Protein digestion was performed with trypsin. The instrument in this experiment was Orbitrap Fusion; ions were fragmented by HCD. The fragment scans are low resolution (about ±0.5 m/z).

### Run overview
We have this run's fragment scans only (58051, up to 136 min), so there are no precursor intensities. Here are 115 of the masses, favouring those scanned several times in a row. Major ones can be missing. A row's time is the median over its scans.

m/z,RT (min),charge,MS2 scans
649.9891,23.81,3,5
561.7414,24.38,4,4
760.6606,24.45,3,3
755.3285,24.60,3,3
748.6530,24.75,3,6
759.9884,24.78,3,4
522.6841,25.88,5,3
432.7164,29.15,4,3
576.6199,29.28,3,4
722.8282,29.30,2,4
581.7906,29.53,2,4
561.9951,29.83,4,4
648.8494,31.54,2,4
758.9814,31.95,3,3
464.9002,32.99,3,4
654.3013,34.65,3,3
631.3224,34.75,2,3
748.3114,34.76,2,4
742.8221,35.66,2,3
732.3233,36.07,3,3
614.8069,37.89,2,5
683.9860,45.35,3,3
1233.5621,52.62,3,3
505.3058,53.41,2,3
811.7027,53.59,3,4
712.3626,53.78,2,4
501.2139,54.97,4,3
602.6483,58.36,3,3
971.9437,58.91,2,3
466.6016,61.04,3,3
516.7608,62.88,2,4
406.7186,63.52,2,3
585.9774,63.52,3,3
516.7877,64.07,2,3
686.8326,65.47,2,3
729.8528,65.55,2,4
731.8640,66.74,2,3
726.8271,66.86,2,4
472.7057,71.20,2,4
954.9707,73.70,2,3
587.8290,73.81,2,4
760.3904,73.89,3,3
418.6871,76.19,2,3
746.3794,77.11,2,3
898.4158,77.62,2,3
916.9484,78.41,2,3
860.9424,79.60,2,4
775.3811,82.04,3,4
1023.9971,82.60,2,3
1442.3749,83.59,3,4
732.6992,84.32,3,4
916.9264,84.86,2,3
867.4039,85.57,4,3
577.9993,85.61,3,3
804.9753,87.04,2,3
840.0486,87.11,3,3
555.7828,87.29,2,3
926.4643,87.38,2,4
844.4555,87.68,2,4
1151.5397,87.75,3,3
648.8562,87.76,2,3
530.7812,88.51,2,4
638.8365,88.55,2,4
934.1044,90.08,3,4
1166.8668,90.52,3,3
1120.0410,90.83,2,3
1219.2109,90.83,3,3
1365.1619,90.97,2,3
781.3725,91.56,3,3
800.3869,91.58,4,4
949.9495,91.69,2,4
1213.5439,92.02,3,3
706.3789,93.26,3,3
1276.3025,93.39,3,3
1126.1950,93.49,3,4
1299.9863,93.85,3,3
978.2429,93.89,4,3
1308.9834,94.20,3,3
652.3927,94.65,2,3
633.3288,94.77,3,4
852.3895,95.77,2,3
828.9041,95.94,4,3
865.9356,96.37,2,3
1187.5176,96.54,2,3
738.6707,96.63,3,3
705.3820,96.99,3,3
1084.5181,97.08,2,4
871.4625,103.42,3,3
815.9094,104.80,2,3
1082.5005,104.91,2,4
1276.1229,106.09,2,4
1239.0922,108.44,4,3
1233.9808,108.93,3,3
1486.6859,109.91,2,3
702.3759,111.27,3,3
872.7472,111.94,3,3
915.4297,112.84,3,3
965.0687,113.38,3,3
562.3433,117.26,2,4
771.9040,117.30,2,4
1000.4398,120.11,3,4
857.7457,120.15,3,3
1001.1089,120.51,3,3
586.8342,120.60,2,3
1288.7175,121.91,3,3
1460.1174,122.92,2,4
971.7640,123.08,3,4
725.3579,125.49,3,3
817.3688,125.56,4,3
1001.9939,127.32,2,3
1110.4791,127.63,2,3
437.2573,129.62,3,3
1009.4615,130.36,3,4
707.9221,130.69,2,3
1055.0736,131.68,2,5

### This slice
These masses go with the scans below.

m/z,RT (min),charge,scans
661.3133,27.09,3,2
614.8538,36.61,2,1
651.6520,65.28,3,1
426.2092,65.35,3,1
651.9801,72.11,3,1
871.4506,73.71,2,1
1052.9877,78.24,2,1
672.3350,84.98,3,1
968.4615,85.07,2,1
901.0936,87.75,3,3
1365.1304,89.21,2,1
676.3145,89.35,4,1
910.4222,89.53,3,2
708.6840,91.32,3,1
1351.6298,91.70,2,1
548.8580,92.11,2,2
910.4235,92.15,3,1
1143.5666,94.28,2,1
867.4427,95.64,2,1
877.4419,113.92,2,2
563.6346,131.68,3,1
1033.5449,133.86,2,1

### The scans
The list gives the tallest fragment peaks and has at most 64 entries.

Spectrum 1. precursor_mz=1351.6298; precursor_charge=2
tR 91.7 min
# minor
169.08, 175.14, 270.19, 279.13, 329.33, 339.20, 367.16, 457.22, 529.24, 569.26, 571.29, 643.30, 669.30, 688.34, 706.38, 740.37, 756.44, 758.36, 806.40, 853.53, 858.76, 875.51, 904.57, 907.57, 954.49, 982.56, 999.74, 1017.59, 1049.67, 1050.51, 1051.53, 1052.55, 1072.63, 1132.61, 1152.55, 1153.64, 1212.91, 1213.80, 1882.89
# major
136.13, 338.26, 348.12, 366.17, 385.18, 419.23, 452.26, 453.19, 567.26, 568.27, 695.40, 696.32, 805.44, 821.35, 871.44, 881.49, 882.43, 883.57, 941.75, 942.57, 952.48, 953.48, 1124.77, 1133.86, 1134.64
Sequences that fit:
  YDSAPATDGSGTALGWTVAWKN(+0.98)NYR 55%
  YDSAPATDGSGTALGWTVAWKNN(+0.98)YR 45%
Positional isomers that this scan does not fully resolve.
Matched peaks, taking the likeliest candidate: 1133.86: y21(2+), 338.26: y2, 941.75: y17(2+), 567.26: y4, 1124.77: y21-H2O(2+), 452.26: y3, 366.17: b3, 881.49: y6, 348.12: b3-H2O, 952.48: y7, 695.40: y5, 419.23: b4-H2O, 821.35: b8, 279.13: b2, 688.34: b7-H2O, 1152.55: y9, 1051.53: y8, 1049.67: y19(2+), 1212.91: y23(2+), 175.14: y1, 706.38: b7

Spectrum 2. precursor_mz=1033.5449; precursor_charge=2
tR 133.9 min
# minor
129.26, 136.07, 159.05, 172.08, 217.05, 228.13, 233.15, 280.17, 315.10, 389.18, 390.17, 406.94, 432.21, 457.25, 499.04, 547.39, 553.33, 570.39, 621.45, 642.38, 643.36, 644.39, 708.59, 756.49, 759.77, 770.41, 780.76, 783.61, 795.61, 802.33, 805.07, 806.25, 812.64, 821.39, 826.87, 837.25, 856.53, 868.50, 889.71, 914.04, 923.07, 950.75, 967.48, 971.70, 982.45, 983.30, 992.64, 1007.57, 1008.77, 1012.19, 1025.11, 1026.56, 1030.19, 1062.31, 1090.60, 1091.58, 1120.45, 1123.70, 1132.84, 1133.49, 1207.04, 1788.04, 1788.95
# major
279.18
Sequences that fit:
  MLSGLYGVLRPLDLMQPY 80%
Matched peaks: 279.18: y2, 217.05: a2, 136.07: imm Y, 1090.60: b10, 389.18: b4, 1788.95: b16 13C, 406.94: y3, 708.59: b13(2+), 1788.04: b16, 1091.58: b10 13C, 821.39: b8

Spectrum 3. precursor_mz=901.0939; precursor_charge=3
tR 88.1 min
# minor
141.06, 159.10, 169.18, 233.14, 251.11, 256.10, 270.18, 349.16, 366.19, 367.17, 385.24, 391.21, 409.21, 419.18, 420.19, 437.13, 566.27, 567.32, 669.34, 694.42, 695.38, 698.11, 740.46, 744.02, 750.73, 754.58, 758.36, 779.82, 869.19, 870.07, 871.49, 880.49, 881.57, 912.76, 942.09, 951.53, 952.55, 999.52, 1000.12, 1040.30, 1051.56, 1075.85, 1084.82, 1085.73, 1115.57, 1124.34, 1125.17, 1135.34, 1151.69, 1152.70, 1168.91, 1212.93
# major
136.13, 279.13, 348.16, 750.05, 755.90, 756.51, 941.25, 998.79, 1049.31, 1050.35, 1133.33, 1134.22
Sequences that fit:
  YDSAPATDGSGTALGWTVAWKNNYR 99%
Matched peaks: 1133.33: y21(2+), 755.90: y21(3+), 1049.31: y19(2+), 941.25: y17(2+), 136.13: imm Y, 750.05: y21-H2O(3+) or y21-NH3(3+), 998.79: y18(2+), 348.16: b3-H2O, 279.13: b2, 366.19: b3, 1084.82: y20(2+), 1124.34: y21-H2O(2+), 951.53: y7, 880.49: y6, 419.18: b4-H2O, 869.19: y15(2+), 694.42: y5, 779.82: y22(3+), 566.27: y4, 159.10: imm W, 367.17: b3 13C, 251.11: a2, 881.57: y6 13C, 952.55: y7 13C, 1151.69: y9, 1152.70: y9 13C, 669.34: y10(2+), 754.58: y12(2+), 437.13: b4, 420.19: b4-H2O 13C, 567.32: y4 13C, 409.21: a4, 695.38: y5 13C

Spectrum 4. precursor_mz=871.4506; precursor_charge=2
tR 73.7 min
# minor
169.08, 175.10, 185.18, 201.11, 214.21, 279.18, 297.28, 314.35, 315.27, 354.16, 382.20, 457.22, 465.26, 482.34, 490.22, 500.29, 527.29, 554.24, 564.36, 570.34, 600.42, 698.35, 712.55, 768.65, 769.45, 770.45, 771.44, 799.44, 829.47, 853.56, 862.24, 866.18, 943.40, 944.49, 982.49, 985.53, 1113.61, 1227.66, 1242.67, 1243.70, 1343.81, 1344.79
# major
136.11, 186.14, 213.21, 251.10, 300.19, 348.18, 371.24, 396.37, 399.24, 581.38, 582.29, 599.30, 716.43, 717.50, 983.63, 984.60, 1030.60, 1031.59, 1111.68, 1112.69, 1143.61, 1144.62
Sequences that fit:
  GQNVTVISNLPEDDIK 99%
Matched peaks: 716.43: y6, 1030.60: y9, 1143.61: y10, 300.19: b3, 186.14: b2, 1144.62: y10 13C, 1031.59: y9 13C, 371.24: a4, 399.24: b4, 599.30: b6, 581.38: b6-H2O, 717.50: y6 13C, 943.40: y8, 1343.81: y12, 712.55: b7, 771.44: a8, 1344.79: y12 13C, 698.35: y6-H2O, 482.34: b5-H2O, 829.47: y7, 169.08: b2-NH3, 490.22: y4, 944.49: y8 13C, 500.29: b5, 382.20: b4-NH3, 600.42: b6 13C, 1242.67: y11, 799.44: b8

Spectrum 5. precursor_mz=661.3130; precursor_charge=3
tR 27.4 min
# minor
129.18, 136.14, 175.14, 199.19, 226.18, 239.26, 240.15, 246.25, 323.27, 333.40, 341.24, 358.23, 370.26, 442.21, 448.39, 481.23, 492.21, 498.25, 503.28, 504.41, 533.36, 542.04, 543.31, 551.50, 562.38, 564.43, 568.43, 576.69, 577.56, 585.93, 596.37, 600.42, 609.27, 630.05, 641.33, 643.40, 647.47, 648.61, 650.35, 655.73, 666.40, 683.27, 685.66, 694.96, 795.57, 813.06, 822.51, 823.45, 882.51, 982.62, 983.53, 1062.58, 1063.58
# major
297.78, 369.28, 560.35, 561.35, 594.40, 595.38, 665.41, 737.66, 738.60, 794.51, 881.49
Sequences that fit:
  QKTPGN(+0.98)GDGGSTSEAPQPPR 80%
  QKTPGNGDGGSTSEAPQ(+0.98)PPR 5%
Positional isomers that this scan does not fully resolve.
Matched peaks, taking the likeliest candidate: 594.40: y5, 369.28: y3, 665.41: y6, 794.51: y7, 595.38: y5 13C, 881.49: y8, 297.78: y5(2+), 795.57: y7 13C, 129.18: b2(2+), 982.62: y9, 882.51: y8 13C, 694.96: b15(2+), 358.23: b3, 333.40: y6(2+), 341.24: b3-NH3, 175.14: y1, 813.06: y17(2+), 240.15: b2-NH3, 609.27: b6-H2O, 983.53: y9 13C, 551.50: b12(2+), 585.93: b13-H2O(2+), 448.39: b10-H2O(2+), 239.26: b2-H2O, 370.26: y3 13C

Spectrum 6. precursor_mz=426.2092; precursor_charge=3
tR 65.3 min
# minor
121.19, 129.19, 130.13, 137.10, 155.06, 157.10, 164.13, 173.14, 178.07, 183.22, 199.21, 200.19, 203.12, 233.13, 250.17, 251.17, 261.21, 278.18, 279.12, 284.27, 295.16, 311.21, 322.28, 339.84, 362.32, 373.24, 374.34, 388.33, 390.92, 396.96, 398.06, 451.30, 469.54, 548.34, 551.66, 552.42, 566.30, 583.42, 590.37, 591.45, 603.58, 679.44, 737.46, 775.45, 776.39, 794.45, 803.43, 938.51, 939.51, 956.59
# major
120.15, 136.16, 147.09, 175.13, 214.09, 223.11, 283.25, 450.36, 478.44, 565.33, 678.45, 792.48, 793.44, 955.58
Sequences that fit:
  ACFYNLDKFR 90%
Matched peaks: 120.15: imm F, 136.16: imm Y, 792.48: y6, 147.09: a2, 450.36: y3, 678.45: y5, 175.13: b2 or y1, 478.44: y7(2+) or b8(2+), 565.33: y4, 283.25: y4(2+), 793.44: y6 13C, 955.58: y7 or b8, 775.45: y6-NH3, 396.96: y6(2+), 679.44: y5 13C, 322.28: y2, 451.30: y3 13C, 566.30: y4 13C, 339.84: y5(2+), 603.58: y9(2+), 548.34: y4-NH3

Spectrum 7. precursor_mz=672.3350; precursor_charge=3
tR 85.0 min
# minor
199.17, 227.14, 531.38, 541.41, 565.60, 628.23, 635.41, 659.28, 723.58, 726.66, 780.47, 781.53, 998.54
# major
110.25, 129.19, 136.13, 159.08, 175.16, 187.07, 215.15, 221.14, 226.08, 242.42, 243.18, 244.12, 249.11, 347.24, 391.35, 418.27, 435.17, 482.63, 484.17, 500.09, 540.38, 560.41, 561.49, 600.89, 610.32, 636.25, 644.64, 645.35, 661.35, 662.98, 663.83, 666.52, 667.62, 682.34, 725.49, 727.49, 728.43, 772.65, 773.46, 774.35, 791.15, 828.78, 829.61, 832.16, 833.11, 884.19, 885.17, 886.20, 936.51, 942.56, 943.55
Sequences that fit:
  (-17.03)-QHWMSVLAHSQPAELAAR 99%
Matched peaks: 249.11: b2, 727.49: y7, 666.52: precursor-H2O(3+), 884.19: y16(2+), 791.15: y15(2+), 725.49: y14(2+), 540.38: y10(2+), 942.56: y9, 435.17: b3, 484.17: y14(3+), 644.64: b11(2+), 110.25: imm H, 221.14: a2, 175.16: y1, 943.55: y9 13C, 682.34: y13(2+), 728.43: y7 13C, 159.08: imm W, 936.51: b8, 635.41: y17(3+) or b5-H2O

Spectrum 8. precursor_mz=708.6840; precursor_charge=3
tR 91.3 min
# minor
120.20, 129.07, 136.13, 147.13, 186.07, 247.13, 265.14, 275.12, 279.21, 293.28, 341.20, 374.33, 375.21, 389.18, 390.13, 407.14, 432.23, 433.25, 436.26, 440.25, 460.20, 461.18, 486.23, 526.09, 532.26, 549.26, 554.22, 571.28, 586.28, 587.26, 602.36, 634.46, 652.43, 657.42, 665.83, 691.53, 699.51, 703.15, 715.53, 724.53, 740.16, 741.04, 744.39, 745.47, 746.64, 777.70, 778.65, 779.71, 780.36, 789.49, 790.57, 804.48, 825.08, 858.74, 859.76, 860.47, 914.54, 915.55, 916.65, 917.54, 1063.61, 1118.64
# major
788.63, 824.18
Sequences that fit: unknown

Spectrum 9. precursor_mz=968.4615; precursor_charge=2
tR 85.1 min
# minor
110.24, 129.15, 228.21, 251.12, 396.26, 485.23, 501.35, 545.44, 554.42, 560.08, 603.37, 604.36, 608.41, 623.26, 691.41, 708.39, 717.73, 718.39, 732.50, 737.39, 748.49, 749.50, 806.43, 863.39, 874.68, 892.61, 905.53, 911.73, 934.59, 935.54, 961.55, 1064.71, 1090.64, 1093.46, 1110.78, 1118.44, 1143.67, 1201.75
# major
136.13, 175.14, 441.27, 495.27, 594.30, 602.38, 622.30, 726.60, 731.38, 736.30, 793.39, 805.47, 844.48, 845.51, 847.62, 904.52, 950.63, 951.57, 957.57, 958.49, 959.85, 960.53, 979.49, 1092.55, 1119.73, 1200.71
Sequences that fit:
  (-17.03)-QMNQHNGWLLEGQIER 99%
Matched peaks: 959.85: precursor-H2O(2+), 726.60: y12(2+), 602.38: y5, 731.38: y6, 844.48: y7, 736.30: b6, 957.57: y8, 175.14: y1, 594.30: a5, 622.30: b5, 845.51: y7 13C, 793.39: b7, 979.49: b8, 847.62: y14(2+), 1092.55: b9, 1200.71: y10, 737.39: b6 13C, 1143.67: y9, 1201.75: y10 13C, 732.50: y6 13C, 603.37: y5 13C, 708.39: a6, 1093.46: b9 13C, 485.23: b4, 623.26: b5 13C, 545.44: y4, 110.24: imm H, 718.39: b6-H2O

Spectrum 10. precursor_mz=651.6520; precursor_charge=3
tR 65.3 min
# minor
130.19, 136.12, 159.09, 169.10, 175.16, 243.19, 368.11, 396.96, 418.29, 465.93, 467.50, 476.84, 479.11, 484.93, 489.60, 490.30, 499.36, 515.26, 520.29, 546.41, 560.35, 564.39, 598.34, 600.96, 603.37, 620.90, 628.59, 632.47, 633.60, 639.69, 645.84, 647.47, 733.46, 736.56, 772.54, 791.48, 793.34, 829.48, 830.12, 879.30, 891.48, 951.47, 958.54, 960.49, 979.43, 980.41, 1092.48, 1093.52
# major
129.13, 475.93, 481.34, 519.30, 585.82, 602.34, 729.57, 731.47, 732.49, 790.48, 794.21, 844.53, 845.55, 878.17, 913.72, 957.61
Compared with scan 9, this peptide measures about 17.03 Da heavier. Recurring here: that scan's y1, y5, y6, y7 and y8.
Sequences that fit:
  QMNQHNGWLLEGQIER 99%
Matched peaks: 731.47: y6, 844.53: y7, 602.34: y5, 732.49: y6 13C, 957.61: y8, 790.48: y13(2+), 845.55: y7 13C, 600.96: y10(2+), 159.09: imm W, 484.93: y12(3+), 546.41: b9-H2O(2+), 603.37: y5 13C, 175.16: y1, 645.84: precursor-H2O(3+), 243.19: b2-NH3, 958.54: y8 13C, 793.34: b7-NH3

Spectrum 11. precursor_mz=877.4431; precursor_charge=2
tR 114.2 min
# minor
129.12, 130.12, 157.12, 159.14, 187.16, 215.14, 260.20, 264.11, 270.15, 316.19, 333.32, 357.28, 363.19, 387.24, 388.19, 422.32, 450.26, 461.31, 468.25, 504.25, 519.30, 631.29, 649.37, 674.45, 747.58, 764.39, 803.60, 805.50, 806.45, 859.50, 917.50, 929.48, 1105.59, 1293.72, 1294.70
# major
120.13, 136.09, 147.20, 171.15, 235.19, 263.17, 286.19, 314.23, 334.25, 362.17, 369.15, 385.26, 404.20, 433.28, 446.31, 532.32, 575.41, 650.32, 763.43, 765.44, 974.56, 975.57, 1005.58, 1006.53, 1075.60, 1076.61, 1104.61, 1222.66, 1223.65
Sequences that fit:
  FDVVAFTGNEVEWIK 99%
Matched peaks: 362.17: b3, 1075.60: y9, 263.17: b2, 974.56: y8, 433.28: a4, 1076.61: y9 13C, 1222.66: y10, 575.41: y4, 975.57: y8 13C, 532.32: b5, 446.31: y3, 334.25: a3, 235.19: a2, 147.20: y1, 1223.65: y10 13C, 674.45: y5, 461.31: b4, 130.12: y1-NH3, 1293.72: y11, 159.14: imm W, 917.50: y7, 1294.70: y11 13C, 363.19: b3 13C, 504.25: a5, 129.12: y1-H2O, 803.60: y6, 260.20: y2

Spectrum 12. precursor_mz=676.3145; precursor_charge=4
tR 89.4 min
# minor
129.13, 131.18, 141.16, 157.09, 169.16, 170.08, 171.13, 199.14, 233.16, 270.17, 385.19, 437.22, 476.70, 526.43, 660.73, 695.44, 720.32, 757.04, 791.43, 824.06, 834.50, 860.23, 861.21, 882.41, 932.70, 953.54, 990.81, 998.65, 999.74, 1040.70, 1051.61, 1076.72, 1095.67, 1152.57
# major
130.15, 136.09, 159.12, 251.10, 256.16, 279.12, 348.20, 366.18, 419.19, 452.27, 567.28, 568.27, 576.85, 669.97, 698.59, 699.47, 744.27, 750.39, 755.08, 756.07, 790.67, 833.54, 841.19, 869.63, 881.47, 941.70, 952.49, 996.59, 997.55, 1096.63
Against scan 3, this peptide measures about 0.97 Da heavier. Recurring here: scan 3's b2, b3, b4, y15(2+) and y17(2+).
Sequences that fit:
  YDSAPATDGSGTALGWTVAWKN(+0.98)NYR 90%
  YDSAPATDGSGTALGWTVAWKNN(+0.98)YR 5%
Positional isomers that this scan does not fully resolve.
Matched peaks, taking the likeliest candidate: 698.59: y11(2+), 136.09: imm Y, 755.08: y12(2+), 567.28: y4, 790.67: y13(2+), 279.12: b2, 452.27: y3, 348.20: y5(2+) or b3-H2O, 952.49: y7, 669.97: y10(2+), 251.10: a2, 869.63: y15(2+), 881.47: y6, 159.12: imm W, 366.18: b3, 419.19: b4-H2O, 576.85: y9(2+), 941.70: y17(2+), 841.19: y14(2+), 1051.61: y8, 1152.57: y9, 695.44: y5, 526.43: y8(2+), 882.41: y6 13C, 1040.70: y19-H2O(2+), 953.54: y7 13C, 437.22: b4

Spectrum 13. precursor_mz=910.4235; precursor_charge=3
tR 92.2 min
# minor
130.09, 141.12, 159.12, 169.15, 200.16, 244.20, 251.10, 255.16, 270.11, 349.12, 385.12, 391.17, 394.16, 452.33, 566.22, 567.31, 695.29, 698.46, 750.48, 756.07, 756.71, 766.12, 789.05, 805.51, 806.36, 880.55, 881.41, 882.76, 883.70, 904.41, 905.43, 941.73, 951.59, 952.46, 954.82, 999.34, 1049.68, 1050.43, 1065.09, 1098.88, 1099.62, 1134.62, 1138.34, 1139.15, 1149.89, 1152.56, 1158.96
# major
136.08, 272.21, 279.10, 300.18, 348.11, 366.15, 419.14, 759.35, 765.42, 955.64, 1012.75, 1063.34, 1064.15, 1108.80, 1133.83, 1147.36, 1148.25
Sequences that fit:
  YDSAPATDGSGT(+27.99)ALGWTVAWKNNYR 40%
  YDSAPATDGS(+27.99)GTALGWTVAWKNNYR 30%
  YDSAPATDGSGTALGWT(+27.99)VAWKNNYR 15%
Positional isomers that this scan does not fully resolve.
Matched peaks, taking the likeliest candidate: 765.42: y21(3+), 1147.36: y21(2+), 136.08: imm Y, 279.10: b2, 1063.34: y19(2+), 348.11: b3-H2O or y5(2+), 366.15: b3, 419.14: b4-H2O, 1012.75: y18(2+), 452.33: y3, 1098.88: y20(2+), 159.12: imm W, 789.05: y22(3+), 251.10: a2, 1050.43: y8, 566.22: y4, 951.59: y7, 880.55: y6

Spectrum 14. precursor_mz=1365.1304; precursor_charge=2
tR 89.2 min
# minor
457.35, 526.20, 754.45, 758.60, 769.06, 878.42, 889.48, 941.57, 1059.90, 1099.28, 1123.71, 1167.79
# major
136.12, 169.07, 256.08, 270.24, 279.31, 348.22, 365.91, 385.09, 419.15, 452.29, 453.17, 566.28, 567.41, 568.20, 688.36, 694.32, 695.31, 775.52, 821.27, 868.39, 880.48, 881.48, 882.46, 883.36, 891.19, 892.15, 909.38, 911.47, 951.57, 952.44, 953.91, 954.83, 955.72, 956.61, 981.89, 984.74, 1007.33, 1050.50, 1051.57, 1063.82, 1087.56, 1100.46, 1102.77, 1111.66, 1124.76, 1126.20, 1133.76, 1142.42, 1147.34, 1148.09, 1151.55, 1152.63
Sequences that fit: no reliable match

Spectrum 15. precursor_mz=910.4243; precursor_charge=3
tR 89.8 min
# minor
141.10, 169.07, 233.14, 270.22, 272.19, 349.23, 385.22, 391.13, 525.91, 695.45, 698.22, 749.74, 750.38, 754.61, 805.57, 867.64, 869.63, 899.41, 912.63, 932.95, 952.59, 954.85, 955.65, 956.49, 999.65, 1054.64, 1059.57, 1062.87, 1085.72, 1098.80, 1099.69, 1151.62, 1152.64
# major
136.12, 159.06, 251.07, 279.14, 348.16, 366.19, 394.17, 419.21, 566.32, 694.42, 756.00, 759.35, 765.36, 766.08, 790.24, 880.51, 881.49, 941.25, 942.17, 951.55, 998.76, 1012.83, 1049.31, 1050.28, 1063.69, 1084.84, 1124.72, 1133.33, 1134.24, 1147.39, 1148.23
Sequences that fit:
  YDSAPAT(+27.99)DGSGTALGWTVAWKNNYR 45%
  YDSAPATDGS(+27.99)GTALGWTVAWKNNYR 20%
  YDSAPATDGSGT(+27.99)ALGWTVAWKNNYR 10%
  YDS(+27.99)APATDGSGTALGWTVAWKNNYR 5%
Positional isomers that this scan does not fully resolve.
Matched peaks, taking the likeliest candidate: 765.36: y21(3+), 1147.39: y21(2+), 136.12: imm Y, 348.16: b3-H2O, 941.25: y17(2+), 279.14: b2, 998.76: y18(2+), 951.55: y7, 880.51: y6, 419.21: b4-H2O, 366.19: b3, 694.42: y5, 159.06: imm W, 251.07: a2, 881.49: y6 13C, 566.32: y4, 790.24: y13(2+) or b16(2+), 754.61: y12(2+), 952.59: y7 13C, 1098.80: y20(2+), 1151.62: y9, 912.63: y16(2+), 695.45: y5 13C, 525.91: y8(2+) or b11(2+)

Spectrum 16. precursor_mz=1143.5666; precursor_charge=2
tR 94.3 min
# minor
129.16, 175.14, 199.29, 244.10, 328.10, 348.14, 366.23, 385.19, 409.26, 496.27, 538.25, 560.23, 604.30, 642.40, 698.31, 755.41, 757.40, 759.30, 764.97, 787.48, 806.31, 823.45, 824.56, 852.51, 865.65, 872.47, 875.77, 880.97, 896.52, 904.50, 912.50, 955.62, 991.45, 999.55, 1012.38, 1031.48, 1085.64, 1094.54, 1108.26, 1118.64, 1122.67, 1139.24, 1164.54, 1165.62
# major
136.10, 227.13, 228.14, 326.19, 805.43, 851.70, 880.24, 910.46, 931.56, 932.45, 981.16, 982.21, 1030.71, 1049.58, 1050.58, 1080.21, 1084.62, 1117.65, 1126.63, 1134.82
Sequences that fit:
  LLVVCGPCSIHDPETALEYAR 90%
Matched peaks: 1049.58: y9, 1050.58: y9 13C, 880.24: y16(2+), 1030.71: y19(2+), 981.16: y18(2+), 227.13: b2, 851.70: y15(2+), 805.43: y7-H2O, 326.19: b3, 931.56: y17(2+), 136.10: imm Y, 1134.82: precursor-H2O(2+), 199.29: a2, 1164.54: y10, 806.31: y7-H2O 13C, 1122.67: b11, 1165.62: y10 13C, 409.26: y3, 872.47: b9, 175.14: y1, 538.25: y4, 823.45: y7, 757.40: a8

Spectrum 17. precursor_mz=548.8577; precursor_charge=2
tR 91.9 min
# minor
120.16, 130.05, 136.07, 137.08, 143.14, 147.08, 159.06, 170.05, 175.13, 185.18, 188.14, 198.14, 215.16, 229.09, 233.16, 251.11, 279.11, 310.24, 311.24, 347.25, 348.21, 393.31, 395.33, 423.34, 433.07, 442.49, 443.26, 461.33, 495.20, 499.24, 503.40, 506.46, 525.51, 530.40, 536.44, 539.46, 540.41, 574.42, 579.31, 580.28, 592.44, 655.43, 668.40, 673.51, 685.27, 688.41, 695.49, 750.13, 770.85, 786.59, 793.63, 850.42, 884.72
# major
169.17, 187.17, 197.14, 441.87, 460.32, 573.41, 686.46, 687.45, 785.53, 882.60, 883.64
Sequences that fit:
  TLPVLILTAR 99%
Matched peaks: 686.46: y6, 882.60: y8, 187.17: a2, 441.87: y8(2+), 883.64: y8 13C, 573.41: y5, 197.14: b2-H2O, 687.45: y6 13C, 460.32: y4, 785.53: y7, 215.16: b2, 347.25: y3, 786.59: y7 13C, 574.42: y5 13C, 461.33: y4 13C, 175.13: y1, 668.40: y6-H2O

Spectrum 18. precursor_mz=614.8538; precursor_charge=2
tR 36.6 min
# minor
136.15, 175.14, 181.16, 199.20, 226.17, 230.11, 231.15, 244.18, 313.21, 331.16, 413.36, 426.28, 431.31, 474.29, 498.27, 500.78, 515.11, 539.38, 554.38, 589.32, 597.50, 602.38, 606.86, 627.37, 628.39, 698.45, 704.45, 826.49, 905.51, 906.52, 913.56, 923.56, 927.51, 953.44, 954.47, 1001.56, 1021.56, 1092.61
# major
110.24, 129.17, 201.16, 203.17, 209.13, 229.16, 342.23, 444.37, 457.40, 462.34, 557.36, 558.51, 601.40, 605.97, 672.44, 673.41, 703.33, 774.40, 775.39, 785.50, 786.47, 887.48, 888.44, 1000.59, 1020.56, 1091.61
Sequences that fit:
  ISDKLAGINAAR 99%
Matched peaks: 229.16: y2-NH3, 672.44: y7, 785.50: y8, 601.40: y6, 605.97: precursor-H2O(2+), 558.51: y11(2+), 201.16: b2, 673.41: y7 13C, 444.37: b4, 786.47: y8 13C, 557.36: b5, 515.11: y10(2+), 175.14: y1, 539.38: b5-H2O, 602.38: y6 13C, 431.31: y4, 628.39: b6, 413.36: y4-H2O, 913.56: y9, 426.28: b4-H2O

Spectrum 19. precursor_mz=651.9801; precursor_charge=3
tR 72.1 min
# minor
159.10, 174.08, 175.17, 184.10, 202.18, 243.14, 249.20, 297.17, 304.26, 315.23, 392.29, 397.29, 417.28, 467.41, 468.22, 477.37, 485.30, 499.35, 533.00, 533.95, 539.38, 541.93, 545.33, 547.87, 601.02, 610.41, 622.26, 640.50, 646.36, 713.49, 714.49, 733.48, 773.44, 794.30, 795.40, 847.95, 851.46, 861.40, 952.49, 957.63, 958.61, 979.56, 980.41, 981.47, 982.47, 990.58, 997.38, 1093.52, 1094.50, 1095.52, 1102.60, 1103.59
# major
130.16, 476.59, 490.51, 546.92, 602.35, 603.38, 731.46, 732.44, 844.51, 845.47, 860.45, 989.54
Compared with scan 10, the neutral mass is about 0.98 Da heavier. The peaks in common include scan 10's y5, y6, y7, y8 and y10(2+).
Sequences that fit:
  QMNQHN(+0.98)GWLLEGQIER 75%
  QMN(+0.98)QHNGWLLEGQIER 15%
Positional isomers that this scan does not fully resolve.
Matched peaks, taking the likeliest candidate: 731.46: y6, 844.51: y7, 602.35: y5, 732.44: y6 13C, 845.47: y7 13C, 603.38: y5 13C, 546.92: b9-H2O(2+), 159.10: imm W, 957.63: y8, 646.36: precursor-H2O(3+), 794.30: b7-NH3, 485.30: b4-NH3 or y12(3+), 243.14: b2-NH3, 417.28: y3, 499.35: b8(2+), 304.26: y2, 714.49: y6-NH3, 713.49: y6-H2O, 622.26: b5-NH3, 847.95: y14(2+), 958.61: y8 13C, 545.33: y4, 997.38: b8, 601.02: y10(2+), 795.40: b7-NH3 13C

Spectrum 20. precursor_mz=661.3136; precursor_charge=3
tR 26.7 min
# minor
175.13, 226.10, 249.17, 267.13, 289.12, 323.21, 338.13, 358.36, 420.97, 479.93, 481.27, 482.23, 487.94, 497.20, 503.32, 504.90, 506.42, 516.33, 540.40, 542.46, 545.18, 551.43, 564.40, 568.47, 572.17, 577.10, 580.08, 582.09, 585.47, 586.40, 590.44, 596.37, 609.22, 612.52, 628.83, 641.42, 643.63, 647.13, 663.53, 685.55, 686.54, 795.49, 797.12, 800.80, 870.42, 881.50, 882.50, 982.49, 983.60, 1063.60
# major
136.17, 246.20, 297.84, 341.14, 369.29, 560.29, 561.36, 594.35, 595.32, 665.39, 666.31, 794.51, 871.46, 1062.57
Sequences that fit:
  QKTPGN(+0.98)GDGGSTSEAPQPPR 30%
Matched peaks: 594.35: y5, 665.39: y6, 297.84: y5(2+), 369.29: y3, 595.32: y5 13C, 794.51: y7, 175.13: y1, 795.49: y7 13C, 249.17: y4(2+), 551.43: b12(2+), 982.49: y9, 497.20: y4, 881.50: y8, 358.36: b3

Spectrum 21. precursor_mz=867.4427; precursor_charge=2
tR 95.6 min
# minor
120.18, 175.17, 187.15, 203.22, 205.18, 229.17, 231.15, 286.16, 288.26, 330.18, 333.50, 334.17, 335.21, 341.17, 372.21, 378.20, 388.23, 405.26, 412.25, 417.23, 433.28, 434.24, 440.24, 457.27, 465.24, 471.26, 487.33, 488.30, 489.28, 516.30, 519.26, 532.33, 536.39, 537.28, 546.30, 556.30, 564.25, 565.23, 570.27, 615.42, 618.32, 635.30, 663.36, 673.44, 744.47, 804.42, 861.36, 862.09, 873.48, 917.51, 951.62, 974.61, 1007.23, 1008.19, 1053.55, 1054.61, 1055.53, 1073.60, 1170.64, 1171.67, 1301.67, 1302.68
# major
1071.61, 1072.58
Sequences that fit:
  FGEVMVPTEEVVEIR 99%
Matched peaks: 1071.61: y9, 1072.58: y9 13C, 334.17: b3, 564.25: b5, 433.28: b4, 1170.64: y10, 536.39: y9(2+) or a5, 205.18: b2, 1171.67: y10 13C, 405.26: a4, 288.26: y2, 417.23: y3, 516.30: y4, 565.23: b5 13C, 663.36: b6, 1301.67: y11, 1054.61: y9-NH3, 861.36: b8, 175.17: y1, 1302.68: y11 13C, 635.30: a6, 615.42: y5, 974.61: y8, 744.47: y6, 434.24: b4 13C, 546.30: b5-H2O, 1053.55: y9-H2O, 187.15: b2-H2O, 873.48: y7, 1055.53: y9-NH3 13C

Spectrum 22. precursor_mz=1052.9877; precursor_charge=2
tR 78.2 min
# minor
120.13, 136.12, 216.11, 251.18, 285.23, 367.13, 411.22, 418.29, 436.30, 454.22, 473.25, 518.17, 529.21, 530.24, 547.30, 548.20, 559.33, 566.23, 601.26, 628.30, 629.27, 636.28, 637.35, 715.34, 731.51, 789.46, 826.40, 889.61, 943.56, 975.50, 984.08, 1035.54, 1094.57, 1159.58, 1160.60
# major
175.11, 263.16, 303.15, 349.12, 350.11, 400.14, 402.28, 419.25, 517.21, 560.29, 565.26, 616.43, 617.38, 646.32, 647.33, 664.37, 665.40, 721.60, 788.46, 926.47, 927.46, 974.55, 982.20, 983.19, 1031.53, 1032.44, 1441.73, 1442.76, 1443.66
Sequences that fit:
  FDSSQVPANQGWGDGPLSSR 99%
Matched peaks: 616.43: y6, 721.60: y14(2+), 1441.73: y14, 664.37: b6, 1442.76: y14 13C, 788.46: y8, 1031.53: y10, 617.38: y6 13C, 646.32: b6-H2O, 565.26: b5, 974.55: y9, 349.12: y3, 263.16: b2, 419.25: b4-H2O, 1032.44: y10 13C, 175.11: y1, 665.40: b6 13C, 559.33: y5, 547.30: b5-H2O, 636.28: a6, 1159.58: y11, 975.50: y9 13C, 789.46: y8 13C, 566.23: b5 13C, 731.51: y7

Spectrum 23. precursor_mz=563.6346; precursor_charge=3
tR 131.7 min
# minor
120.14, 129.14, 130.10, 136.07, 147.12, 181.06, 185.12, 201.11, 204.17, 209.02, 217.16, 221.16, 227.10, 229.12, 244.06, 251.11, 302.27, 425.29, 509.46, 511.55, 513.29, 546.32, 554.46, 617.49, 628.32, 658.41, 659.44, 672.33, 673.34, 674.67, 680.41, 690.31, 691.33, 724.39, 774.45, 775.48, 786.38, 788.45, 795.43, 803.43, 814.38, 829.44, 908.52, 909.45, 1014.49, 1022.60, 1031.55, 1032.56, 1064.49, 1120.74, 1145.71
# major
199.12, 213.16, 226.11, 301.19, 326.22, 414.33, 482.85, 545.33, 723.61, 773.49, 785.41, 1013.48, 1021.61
Sequences that fit:
  ENPDLVLLDIMLPGK + a sodium ion in place of a proton (+21.982 Da) (site open) 90%
Matched peaks: 301.19: y3, 723.61: y13(2+), 545.33: y5, 226.11: b2-H2O, 1013.48: b9-H2O, 414.33: y4, 1021.61: y9, 1014.49: b9-H2O 13C, 1031.55: b9, 1022.60: y9 13C, 129.14: y1-H2O, 658.41: y6, 244.06: b2, 795.43: y7, 908.52: y8, 147.12: y1, 511.55: y9(2+), 1032.56: b9 13C, 1120.74: y10, 204.17: y2, 617.49: y11(2+)

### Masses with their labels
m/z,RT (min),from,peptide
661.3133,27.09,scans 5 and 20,QKTPGN(+0.98)GDGGSTSEAPQPPR (site uncertain)
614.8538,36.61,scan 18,ISDKLAGINAAR
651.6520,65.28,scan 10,QMNQHNGWLLEGQIER
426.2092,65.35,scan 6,ACFYNLDKFR
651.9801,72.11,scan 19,QMNQHN(+0.98)GWLLEGQIER (site uncertain)
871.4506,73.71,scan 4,GQNVTVISNLPEDDIK
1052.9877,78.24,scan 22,FDSSQVPANQGWGDGPLSSR
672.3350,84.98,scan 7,(-17.03)-QHWMSVLAHSQPAELAAR
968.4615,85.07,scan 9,(-17.03)-QMNQHNGWLLEGQIER
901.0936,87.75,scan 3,YDSAPATDGSGTALGWTVAWKNNYR
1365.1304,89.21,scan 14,unknown
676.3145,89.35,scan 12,YDSAPATDGSGTALGWTVAWKN(+0.98)NYR (site uncertain)
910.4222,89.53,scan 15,YDSAPAT(+27.99)DGSGTALGWTVAWKNNYR (site uncertain)
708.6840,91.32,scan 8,unknown
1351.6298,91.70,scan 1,YDSAPATDGSGTALGWTVAWKN(+0.98)NYR (site uncertain)
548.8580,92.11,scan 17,TLPVLILTAR
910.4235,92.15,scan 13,YDSAPATDGSGT(+27.99)ALGWTVAWKNNYR (site uncertain)
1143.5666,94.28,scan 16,LLVVCGPCSIHDPETALEYAR
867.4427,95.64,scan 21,FGEVMVPTEEVVEIR
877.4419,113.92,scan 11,FDVVAFTGNEVEWIK
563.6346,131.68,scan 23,"ENPDLVLLDIMLPGK and a sodium ion in place of a proton (+21.982 Da), position not fixed by the fragments"
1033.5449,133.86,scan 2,MLSGLYGVLRPLDLMQPY (uncertain)